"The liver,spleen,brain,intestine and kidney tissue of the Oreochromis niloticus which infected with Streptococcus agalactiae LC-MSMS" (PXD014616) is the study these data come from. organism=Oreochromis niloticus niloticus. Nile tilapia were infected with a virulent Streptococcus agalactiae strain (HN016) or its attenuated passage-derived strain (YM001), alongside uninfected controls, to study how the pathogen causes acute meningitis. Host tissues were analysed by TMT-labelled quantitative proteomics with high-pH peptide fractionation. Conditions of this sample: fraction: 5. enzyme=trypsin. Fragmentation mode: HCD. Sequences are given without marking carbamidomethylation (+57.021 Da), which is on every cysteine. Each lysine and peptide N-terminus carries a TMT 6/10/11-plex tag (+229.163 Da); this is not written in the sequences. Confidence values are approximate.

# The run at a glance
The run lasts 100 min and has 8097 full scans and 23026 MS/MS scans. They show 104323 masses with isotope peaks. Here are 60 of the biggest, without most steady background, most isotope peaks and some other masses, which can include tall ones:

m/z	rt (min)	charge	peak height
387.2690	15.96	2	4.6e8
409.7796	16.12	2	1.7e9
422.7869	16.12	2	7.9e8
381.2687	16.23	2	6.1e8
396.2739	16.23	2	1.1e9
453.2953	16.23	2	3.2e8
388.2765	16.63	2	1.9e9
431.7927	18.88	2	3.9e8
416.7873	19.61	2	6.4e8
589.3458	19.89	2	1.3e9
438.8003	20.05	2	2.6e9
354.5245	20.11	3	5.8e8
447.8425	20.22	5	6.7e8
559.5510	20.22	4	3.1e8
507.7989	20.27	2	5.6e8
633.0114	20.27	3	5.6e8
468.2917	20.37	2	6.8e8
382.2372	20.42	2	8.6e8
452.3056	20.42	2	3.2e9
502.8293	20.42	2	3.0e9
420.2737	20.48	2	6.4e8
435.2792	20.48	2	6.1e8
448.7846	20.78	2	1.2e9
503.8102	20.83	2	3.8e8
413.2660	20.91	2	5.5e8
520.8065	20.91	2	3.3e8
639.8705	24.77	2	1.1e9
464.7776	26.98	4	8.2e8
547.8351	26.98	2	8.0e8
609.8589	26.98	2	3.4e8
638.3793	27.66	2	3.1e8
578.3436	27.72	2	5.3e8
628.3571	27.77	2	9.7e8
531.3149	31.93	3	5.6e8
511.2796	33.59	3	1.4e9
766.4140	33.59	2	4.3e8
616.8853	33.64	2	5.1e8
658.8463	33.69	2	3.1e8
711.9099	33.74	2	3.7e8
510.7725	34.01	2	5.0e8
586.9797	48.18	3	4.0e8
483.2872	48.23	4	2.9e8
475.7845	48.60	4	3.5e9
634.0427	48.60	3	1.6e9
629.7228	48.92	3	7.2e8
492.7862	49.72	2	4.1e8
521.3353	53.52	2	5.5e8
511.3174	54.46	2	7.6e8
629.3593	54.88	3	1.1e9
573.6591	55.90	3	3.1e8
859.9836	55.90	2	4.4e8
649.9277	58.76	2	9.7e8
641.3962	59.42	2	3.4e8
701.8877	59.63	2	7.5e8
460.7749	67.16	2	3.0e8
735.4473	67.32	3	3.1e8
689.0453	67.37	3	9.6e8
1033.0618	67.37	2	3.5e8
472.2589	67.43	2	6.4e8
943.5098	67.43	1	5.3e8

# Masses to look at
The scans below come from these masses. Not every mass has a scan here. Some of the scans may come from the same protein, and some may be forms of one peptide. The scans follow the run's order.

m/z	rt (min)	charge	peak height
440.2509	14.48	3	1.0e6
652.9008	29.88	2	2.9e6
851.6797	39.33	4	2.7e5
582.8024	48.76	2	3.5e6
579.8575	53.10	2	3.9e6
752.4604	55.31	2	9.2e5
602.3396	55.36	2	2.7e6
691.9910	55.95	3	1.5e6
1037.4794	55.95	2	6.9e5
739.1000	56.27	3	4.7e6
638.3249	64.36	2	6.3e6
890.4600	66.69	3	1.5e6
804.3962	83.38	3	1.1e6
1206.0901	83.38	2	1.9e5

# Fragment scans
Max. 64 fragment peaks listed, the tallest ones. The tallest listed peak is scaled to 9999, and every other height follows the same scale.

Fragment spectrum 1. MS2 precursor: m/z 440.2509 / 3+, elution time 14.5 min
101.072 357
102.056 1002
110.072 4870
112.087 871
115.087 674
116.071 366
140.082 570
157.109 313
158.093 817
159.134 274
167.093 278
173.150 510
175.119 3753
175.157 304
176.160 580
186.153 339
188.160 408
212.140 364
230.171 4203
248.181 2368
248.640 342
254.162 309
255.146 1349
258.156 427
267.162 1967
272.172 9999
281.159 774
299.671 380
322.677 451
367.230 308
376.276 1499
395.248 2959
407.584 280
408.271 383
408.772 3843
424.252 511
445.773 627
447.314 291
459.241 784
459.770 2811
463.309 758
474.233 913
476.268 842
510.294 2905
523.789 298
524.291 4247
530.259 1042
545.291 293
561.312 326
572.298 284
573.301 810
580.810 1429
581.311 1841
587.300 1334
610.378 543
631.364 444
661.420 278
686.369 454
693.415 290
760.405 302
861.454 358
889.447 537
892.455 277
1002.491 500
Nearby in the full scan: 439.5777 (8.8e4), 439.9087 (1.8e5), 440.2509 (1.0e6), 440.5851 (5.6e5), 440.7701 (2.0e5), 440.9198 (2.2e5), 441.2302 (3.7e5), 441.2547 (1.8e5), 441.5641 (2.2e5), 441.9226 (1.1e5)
Annotation: {"y_1": 175.119, "y_2": 272.172, "y_4": 530.259, "b_3++": 395.248, "b_4++": 459.770, "b_5++": 524.291, "y_1-H2O": 157.109, "y_1-NH3": 158.093, "y_2-H2O": 254.162, "y_2-NH3": 255.146, "imm E": 102.056, "imm R-NH3": 112.087, "cleaved tag": 230.171}
Best match: SKDEEPR, probability 0.55

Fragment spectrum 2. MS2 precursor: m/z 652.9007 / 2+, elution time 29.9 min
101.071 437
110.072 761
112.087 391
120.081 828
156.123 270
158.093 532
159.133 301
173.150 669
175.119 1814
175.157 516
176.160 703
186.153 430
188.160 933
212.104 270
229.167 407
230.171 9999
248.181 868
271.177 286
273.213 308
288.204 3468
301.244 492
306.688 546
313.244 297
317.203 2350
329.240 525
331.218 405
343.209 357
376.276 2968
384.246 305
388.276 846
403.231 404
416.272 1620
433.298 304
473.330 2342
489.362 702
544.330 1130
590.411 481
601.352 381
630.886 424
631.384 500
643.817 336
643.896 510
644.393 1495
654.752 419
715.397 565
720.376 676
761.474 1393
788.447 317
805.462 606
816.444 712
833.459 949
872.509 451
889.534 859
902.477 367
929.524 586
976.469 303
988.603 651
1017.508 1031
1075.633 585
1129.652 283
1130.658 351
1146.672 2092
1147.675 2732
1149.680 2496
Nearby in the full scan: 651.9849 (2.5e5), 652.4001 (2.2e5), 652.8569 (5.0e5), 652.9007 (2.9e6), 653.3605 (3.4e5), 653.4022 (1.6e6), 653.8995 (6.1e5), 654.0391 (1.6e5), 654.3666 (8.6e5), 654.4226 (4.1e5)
Annotation: {"y_1": 376.276, "y_2": 489.362, "y_3": 590.411, "y_5": 761.474, "y_6": 889.534, "y_7": 988.603, "b_1": 317.203, "b_2": 416.272, "b_3": 544.330, "b_4": 601.352, "b_5": 715.397, "b_6": 816.444, "b_7": 929.524, "y_6-NH3": 872.509, "a_2": 388.276, "a_6": 788.447, "parent-H2O++": 643.896, "parent-NH3++": 644.393, "imm Q": 101.071, "cleaved tag": 230.171}
Best match: SVQGNTLK, probability 0.99

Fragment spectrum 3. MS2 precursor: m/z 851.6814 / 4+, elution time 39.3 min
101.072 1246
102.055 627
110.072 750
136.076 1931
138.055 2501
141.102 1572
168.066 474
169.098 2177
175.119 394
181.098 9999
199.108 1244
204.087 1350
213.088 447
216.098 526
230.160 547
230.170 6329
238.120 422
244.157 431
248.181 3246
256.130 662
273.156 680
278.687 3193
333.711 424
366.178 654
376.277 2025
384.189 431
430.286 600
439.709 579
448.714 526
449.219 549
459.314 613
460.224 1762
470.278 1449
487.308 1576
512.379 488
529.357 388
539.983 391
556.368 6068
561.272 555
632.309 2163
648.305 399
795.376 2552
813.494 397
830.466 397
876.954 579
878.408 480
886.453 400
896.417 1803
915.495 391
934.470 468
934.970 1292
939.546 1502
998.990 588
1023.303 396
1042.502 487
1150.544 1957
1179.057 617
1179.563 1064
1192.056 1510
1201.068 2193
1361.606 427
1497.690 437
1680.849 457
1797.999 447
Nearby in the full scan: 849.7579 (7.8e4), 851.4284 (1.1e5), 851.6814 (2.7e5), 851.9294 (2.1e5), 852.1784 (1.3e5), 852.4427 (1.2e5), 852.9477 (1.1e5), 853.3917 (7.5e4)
Annotation: {"y_1": 376.277, "b_2": 460.224, "b_3": 561.272, "b_4": 632.309, "b_5": 795.376, "b_6": 896.417, "b_9": 1179.563, "b_12++": 876.954, "b_13++": 934.470, "b_14++": 998.990, "b_15++": 1042.502, "b_17++": 1150.544, "b_18++": 1201.068, "y_2-CH4SO": 459.314, "y_3-CH4SO": 556.368, "y_7-CH4SO": 939.546, "b_6-H2O": 878.408, "b_18-H2O++": 1192.056, "int(PAS-H2O)": 238.120, "int(PAS)": 256.130, "int(PASQ)": 384.189, "imm Q": 101.072, "imm E": 102.055, "imm Y": 136.076, "cleaved tag": 230.170}
Best match: DDTAYTPVSDKTDESSETPASQPM[Oxidation]K, probability 0.90

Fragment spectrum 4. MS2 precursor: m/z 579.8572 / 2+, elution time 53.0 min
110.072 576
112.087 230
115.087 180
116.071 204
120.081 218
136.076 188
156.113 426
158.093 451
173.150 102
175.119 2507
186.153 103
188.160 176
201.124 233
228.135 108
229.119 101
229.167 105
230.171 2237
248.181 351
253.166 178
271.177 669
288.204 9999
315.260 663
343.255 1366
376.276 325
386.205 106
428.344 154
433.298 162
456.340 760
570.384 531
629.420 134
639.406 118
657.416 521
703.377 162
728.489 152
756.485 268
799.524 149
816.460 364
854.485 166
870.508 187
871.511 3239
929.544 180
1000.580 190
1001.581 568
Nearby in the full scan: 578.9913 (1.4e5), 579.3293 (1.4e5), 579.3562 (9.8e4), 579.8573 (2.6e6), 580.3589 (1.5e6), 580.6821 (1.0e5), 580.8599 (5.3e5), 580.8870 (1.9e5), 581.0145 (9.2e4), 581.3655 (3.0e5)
Annotation: {"y_1": 175.119, "y_2": 288.204, "y_6": 703.377, "y_7": 816.460, "b_1": 343.255, "b_2": 456.340, "b_3": 570.384, "b_4": 657.416, "b_5": 756.485, "b_6": 871.511, "y_1-NH3": 158.093, "y_2-NH3": 271.177, "y_3-NH3": 386.205, "b_4-H2O": 639.406, "b_6-NH3": 854.485, "a_1": 315.260, "a_2": 428.344, "a_4": 629.420, "a_5": 728.489, "int(DI-CO)": 201.124, "int(IN)": 228.135, "int(DI)": 229.119, "imm R-NH3": 112.087, "cleaved tag": 230.171}
Best match: LINSVDIR, probability 0.99

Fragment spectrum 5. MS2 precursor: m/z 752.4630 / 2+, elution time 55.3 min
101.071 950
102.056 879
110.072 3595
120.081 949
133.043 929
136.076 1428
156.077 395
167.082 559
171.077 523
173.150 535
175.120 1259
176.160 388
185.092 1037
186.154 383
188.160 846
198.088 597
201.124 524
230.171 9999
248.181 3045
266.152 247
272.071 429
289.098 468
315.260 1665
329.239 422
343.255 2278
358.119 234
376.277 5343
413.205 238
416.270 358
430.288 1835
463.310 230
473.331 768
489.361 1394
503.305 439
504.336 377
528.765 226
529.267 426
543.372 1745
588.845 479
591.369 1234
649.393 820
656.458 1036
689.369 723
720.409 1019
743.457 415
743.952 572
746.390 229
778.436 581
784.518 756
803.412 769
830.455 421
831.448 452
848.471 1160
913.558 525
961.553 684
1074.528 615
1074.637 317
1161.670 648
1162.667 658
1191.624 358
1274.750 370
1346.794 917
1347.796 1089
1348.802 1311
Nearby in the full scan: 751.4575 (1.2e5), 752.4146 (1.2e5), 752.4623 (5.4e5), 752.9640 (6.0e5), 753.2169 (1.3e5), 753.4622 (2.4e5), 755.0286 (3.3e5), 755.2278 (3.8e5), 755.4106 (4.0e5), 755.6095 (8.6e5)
Annotation: {"y_1": 376.277, "y_2": 504.336, "y_3": 591.369, "y_4": 720.409, "y_5": 848.471, "y_6": 961.553, "y_7": 1074.637, "y_8": 1161.670, "b_1": 343.255, "b_2": 430.288, "b_3": 543.372, "b_4": 656.458, "b_5": 784.518, "b_6": 913.558, "y_5-H2O": 830.455, "y_5-NH3": 831.448, "a_1": 315.260, "parent-H2O++": 743.457, "parent-NH3++": 743.952, "imm Q": 101.071, "imm E": 102.056, "cleaved tag": 230.171, "y_8 iso1": 1162.667}
Best match: LSLIQESQK, probability 0.99

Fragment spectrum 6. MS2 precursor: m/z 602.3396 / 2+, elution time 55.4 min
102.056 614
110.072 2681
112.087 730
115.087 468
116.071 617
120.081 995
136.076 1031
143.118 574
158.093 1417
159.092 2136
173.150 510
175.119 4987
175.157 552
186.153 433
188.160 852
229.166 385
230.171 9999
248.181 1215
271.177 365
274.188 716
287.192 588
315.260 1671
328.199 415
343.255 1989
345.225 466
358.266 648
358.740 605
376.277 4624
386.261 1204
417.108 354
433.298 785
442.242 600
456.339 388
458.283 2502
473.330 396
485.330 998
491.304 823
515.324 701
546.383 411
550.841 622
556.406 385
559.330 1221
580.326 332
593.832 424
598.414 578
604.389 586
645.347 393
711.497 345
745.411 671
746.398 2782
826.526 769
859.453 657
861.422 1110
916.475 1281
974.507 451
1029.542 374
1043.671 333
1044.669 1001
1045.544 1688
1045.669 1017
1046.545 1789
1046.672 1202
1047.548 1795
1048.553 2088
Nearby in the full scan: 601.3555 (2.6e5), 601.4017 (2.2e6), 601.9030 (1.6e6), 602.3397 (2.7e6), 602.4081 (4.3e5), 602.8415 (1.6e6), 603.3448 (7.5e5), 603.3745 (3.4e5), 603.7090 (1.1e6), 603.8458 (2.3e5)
Annotation: {"y_1": 175.119, "y_3": 345.225, "y_5": 645.347, "y_6": 746.398, "y_7": 861.422, "b_1": 343.255, "b_2": 458.283, "b_3": 559.330, "b_4": 745.411, "b_5": 859.453, "b_6": 916.475, "y_1-NH3": 158.093, "y_2-NH3": 271.177, "y_3-NH3": 328.199, "y_4-NH3": 442.242, "a_1": 315.260, "parent-NH3++": 593.832, "imm R-NH3": 112.087, "imm W": 159.092, "cleaved tag": 230.171}
Best match: IDTWNGLR, probability 0.99

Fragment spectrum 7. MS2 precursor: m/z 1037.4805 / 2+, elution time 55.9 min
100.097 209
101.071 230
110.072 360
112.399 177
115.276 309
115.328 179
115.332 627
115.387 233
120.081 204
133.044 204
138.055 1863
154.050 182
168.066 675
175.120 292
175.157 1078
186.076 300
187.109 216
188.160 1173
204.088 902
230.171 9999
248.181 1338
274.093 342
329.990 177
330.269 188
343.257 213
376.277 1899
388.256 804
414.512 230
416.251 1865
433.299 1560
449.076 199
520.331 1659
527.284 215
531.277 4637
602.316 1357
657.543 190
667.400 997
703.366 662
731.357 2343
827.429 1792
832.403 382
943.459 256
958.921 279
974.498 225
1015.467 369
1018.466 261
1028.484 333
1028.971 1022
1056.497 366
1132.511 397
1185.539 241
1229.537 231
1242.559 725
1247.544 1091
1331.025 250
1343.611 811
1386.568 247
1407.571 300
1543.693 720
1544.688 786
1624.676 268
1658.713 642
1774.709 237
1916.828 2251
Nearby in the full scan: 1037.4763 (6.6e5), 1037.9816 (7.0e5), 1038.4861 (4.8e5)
Annotation: {"y_1": 376.277, "y_2": 433.299, "y_3": 520.331, "y_4": 667.400, "y_5": 827.429, "y_7": 1056.497, "y_8": 1185.539, "y_9": 1242.559, "y_10": 1343.611, "y_12": 1543.693, "y_13": 1658.713, "b_1": 416.251, "b_2": 531.277, "b_3": 602.316, "b_4": 731.357, "b_5": 832.403, "b_7": 1018.466, "b_8": 1132.511, "b_9": 1247.544, "b_10": 1407.571, "b_9-H2O": 1229.537, "a_1": 388.256, "a_4": 703.366, "parent-H2O++": 1028.484, "parent-NH3++": 1028.971, "imm F": 120.081, "imm C(cam)": 133.044, "cleaved tag": 230.171, "y_12 iso1": 1544.688}
Best match: WDAETGENDCFSGK, probability 0.99

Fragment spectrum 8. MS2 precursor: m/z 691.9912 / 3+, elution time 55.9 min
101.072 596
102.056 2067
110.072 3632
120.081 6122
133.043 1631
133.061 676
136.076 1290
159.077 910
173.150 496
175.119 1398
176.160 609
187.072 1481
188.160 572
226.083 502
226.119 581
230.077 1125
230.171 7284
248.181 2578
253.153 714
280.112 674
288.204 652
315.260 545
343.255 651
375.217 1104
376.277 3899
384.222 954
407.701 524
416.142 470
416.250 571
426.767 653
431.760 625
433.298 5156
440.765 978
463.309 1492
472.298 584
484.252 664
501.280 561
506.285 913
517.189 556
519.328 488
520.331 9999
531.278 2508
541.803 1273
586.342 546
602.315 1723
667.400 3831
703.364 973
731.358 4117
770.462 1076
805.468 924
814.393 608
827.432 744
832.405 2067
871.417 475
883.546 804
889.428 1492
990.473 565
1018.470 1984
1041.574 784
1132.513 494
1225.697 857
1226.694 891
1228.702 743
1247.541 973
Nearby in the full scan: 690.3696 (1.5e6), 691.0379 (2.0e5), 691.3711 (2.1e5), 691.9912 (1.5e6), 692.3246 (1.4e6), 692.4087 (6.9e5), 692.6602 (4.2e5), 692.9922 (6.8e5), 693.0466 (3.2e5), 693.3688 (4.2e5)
Same neutral mass as scan 7, in a different charge state and at about the same time. The peaks in common include scan 7's b_7, b_8, b_9, y_1, y_2, y_3, y_4 and y_5.
Annotation: {"y_1": 376.277, "y_2": 433.298, "y_3": 520.331, "y_4": 667.400, "y_5": 827.432, "b_1": 416.250, "b_2": 531.278, "b_3": 602.315, "b_4": 731.358, "b_5": 832.405, "b_6": 889.428, "b_7": 1018.470, "b_8": 1132.513, "b_9": 1247.541, "b_5-H2O": 814.393, "b_6-H2O": 871.417, "a_4": 703.364, "a_7": 990.473, "int(TG)": 159.077, "int(DA)": 187.072, "int(ND)": 230.077, "int(GEND)": 416.142, "imm E": 102.056, "imm F": 120.081, "imm C(cam)": 133.043, "cleaved tag": 230.171}
Best match: WDAETGENDCFSGK, probability 0.99

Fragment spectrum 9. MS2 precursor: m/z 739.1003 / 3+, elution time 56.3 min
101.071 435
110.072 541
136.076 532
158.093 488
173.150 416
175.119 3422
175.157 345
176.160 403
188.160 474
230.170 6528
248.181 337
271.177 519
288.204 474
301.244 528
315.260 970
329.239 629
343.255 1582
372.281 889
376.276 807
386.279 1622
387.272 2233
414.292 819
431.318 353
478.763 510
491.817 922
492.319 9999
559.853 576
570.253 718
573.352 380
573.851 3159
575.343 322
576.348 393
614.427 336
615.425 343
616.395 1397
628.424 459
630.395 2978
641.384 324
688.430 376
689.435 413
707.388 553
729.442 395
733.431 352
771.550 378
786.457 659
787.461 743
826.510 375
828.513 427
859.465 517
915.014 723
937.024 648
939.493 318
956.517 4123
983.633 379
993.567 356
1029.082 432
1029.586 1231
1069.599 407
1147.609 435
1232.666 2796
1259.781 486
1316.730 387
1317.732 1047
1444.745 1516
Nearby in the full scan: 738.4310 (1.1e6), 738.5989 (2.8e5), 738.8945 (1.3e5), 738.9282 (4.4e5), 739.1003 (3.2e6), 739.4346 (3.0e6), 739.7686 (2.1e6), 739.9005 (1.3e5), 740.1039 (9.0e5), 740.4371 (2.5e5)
Annotation: {"y_1": 175.119, "y_2": 288.204, "y_3": 387.272, "y_7": 859.465, "y_8": 956.517, "y_8++": 478.763, "y_9": 1069.599, "y_10": 1232.666, "y_12": 1444.745, "y_14++": 937.024, "b_1": 343.255, "b_2": 414.292, "b_3": 771.550, "b_3++": 386.279, "b_5": 983.633, "b_5++": 492.319, "b_6++": 573.851, "b_7": 1259.781, "b_7++": 630.395, "b_9++": 729.442, "b_12++": 915.014, "y_1-NH3": 158.093, "y_2-NH3": 271.177, "y_8-NH3": 939.493, "a_1": 315.260, "parent-NH3+++": 733.431, "int(PTQQD)": 570.253, "int(AKPD)": 641.384, "imm Q": 101.071, "imm Y": 136.076, "cleaved tag": 230.170}
Best match: IAKPDYIPTQQDVLR, probability 0.99

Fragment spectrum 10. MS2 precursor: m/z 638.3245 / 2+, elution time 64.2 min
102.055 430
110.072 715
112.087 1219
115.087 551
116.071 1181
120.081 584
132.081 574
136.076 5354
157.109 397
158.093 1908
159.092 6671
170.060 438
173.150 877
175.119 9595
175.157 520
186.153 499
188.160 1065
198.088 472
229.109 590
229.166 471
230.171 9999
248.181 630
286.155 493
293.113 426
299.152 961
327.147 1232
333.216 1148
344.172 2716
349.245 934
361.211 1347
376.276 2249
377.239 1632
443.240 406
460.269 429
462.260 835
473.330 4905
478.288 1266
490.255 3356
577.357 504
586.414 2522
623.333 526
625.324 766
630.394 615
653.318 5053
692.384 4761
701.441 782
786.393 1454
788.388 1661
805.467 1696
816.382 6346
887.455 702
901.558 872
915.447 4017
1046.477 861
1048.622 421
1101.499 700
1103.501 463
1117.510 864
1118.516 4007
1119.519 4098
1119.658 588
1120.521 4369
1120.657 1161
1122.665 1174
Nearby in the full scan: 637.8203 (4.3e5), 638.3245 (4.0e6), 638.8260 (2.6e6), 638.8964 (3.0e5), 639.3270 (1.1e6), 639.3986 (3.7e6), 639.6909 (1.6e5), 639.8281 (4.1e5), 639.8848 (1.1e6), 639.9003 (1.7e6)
Annotation: {"y_1": 175.119, "y_3": 460.269, "y_4": 623.333, "y_5": 786.393, "b_1": 361.211, "b_2": 490.255, "b_3": 653.318, "b_4": 816.382, "b_5": 915.447, "y_1-H2O": 157.109, "y_1-NH3": 158.093, "y_2-NH3": 344.172, "y_3-NH3": 443.240, "a_1": 333.216, "a_2": 462.260, "a_3": 625.324, "a_4": 788.388, "a_5": 887.455, "int(VW)": 286.155, "int(EY)": 293.113, "imm E": 102.055, "imm R-NH3": 112.087, "imm Y": 136.076, "imm W": 159.092, "cleaved tag": 230.171}
Best match: MEYYVWR, probability 0.99

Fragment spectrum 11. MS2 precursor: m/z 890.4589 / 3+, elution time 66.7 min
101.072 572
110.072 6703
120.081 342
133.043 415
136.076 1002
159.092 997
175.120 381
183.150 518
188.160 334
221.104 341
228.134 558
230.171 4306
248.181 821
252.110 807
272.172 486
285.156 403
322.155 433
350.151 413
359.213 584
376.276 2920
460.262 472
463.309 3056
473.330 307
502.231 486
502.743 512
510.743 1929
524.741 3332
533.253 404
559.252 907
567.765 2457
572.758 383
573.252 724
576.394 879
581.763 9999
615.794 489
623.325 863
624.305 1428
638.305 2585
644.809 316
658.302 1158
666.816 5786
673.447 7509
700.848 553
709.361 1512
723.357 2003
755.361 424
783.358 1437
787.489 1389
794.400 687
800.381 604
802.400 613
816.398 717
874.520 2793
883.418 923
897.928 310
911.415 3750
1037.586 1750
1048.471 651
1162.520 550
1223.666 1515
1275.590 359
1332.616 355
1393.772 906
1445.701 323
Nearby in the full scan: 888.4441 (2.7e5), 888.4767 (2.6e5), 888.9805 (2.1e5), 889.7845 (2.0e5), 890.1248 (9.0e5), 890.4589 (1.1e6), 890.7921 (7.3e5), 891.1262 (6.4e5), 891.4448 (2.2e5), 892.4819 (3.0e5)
Annotation: {"y_1": 376.276, "y_2": 463.309, "y_3": 576.394, "y_4": 673.447, "y_5": 787.489, "y_6": 874.520, "y_7": 1037.586, "y_8": 1223.666, "y_10": 1393.772, "b_1": 359.213, "b_2": 460.262, "b_3": 623.325, "b_4": 783.358, "b_5": 911.415, "b_6": 1048.471, "b_6++": 524.741, "b_7": 1162.520, "b_7++": 581.763, "b_8++": 638.305, "b_9": 1332.616, "b_9++": 666.816, "b_10": 1445.701, "b_10++": 723.357, "b_11++": 816.398, "b_12++": 897.928, "b_7-H2O++": 572.758, "b_7-NH3++": 573.252, "b_9-NH3++": 658.302, "a_4": 755.361, "a_5": 883.418, "int(NI)": 228.134, "int(HN)": 252.110, "int(NIG)": 285.156, "int(WY-CO)": 322.155, "int(WY)": 350.151, "imm Q": 101.072, "imm H": 110.072, "imm C(cam)": 133.043, "imm Y": 136.076, "imm W": 159.092, "cleaved tag": 230.171}
Best match: ETYCQHNIGIWYSNPLSK selected as M+1, probability 0.99

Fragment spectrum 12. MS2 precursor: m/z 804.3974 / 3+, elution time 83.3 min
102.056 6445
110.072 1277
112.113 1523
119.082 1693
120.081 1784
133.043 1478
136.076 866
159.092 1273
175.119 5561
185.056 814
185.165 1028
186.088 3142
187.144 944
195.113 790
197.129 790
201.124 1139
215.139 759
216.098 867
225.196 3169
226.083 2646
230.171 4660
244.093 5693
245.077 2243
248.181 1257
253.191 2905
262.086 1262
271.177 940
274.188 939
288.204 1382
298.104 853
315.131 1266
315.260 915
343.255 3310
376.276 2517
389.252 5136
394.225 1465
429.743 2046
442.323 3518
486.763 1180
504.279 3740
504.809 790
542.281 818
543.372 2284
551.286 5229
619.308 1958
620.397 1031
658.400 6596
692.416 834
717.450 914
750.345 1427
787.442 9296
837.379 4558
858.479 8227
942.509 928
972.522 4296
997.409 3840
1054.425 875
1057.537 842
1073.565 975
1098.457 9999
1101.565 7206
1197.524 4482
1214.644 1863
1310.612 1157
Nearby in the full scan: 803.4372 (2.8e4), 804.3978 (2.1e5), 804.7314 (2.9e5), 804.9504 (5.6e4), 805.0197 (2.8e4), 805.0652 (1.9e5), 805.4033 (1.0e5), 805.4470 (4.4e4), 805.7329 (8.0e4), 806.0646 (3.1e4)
Annotation: {"y_1": 175.119, "y_2": 288.204, "y_3": 389.252, "y_4": 504.279, "y_5": 619.308, "y_6": 750.345, "y_7": 837.379, "y_8": 997.409, "y_9": 1098.457, "y_10": 1197.524, "y_11": 1310.612, "b_1": 343.255, "b_2": 442.323, "b_3": 543.372, "b_4": 658.400, "b_5": 787.442, "b_6": 858.479, "b_7": 972.522, "b_8": 1101.565, "b_9": 1214.644, "y_2-NH3": 271.177, "a_1": 315.260, "a_8": 1073.565, "int(AN)": 186.088, "int(TL-CO)": 187.144, "int(TL-H2O)": 197.129, "int(VT)": 201.124, "int(TL)": 215.139, "int(NE-CO)": 216.098, "int(NE-H2O)": 226.083, "int(NE)": 244.093, "int(DE)": 245.077, "int(TC)": 262.086, "int(EAN)": 315.131, "imm E": 102.056, "imm C(cam)": 133.043, "cleaved tag": 230.171}
Best match: IVTDEANELVTCSMDDTLR, probability 0.99

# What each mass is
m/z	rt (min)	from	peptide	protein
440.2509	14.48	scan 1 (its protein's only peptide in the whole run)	SKDEEPR (uncertain)	FNBP1L, if the peptide is right (rests on one peptide)
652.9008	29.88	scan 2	SVQGNTLK	WDR1
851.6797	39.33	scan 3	DDTAYTPVSDKTDESSETPASQPM[Oxidation]K	scarb2a
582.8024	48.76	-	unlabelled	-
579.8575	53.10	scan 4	LINSVDIR	WDR1
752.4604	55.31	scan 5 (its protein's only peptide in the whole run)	LSLIQESQK	Epidermal growth factor receptor substrate 15-like 1 (A0A669BW46) (rests on one peptide)
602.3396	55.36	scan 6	IDTWNGLR	scarb2a
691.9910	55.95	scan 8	WDAETGENDCFSGK	WDR1
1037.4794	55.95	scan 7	WDAETGENDCFSGK	WDR1
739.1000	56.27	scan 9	IAKPDYIPTQQDVLR	GNAI2
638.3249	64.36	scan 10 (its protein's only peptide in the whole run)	MEYYVWR	MHC class II beta subunit (H9B8H8) (rests on one peptide)
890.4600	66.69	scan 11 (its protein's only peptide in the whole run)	ETYCQHNIGIWYSNPLSK selected as M+1	MHC class II beta subunit (H9B8H8) (rests on one peptide)
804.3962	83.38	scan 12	IVTDEANELVTCSMDDTLR	WDR1
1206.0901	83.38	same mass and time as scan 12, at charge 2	IVTDEANELVTCSMDDTLR	WDR1

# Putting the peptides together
- Scans 2, 4, 7, 8 and 12: 4 peptides of WD repeat domain 1 (WDR1, I3KX23). These scans cover residues 148-155, 349-362, 371-389 and 473-480 of its 606 residues.
- Scans 3 and 6: 2 peptides of Scavenger receptor class B, member 2a (scarb2a, I3KJM8). These scans cover residues 232-239 and 491-515 of its 530 residues.
- Scans 10 and 11: 2 peptides of MHC class II beta subunit (H9B8H8). These scans cover residues 22-28 and 91-108 of its 251 residues.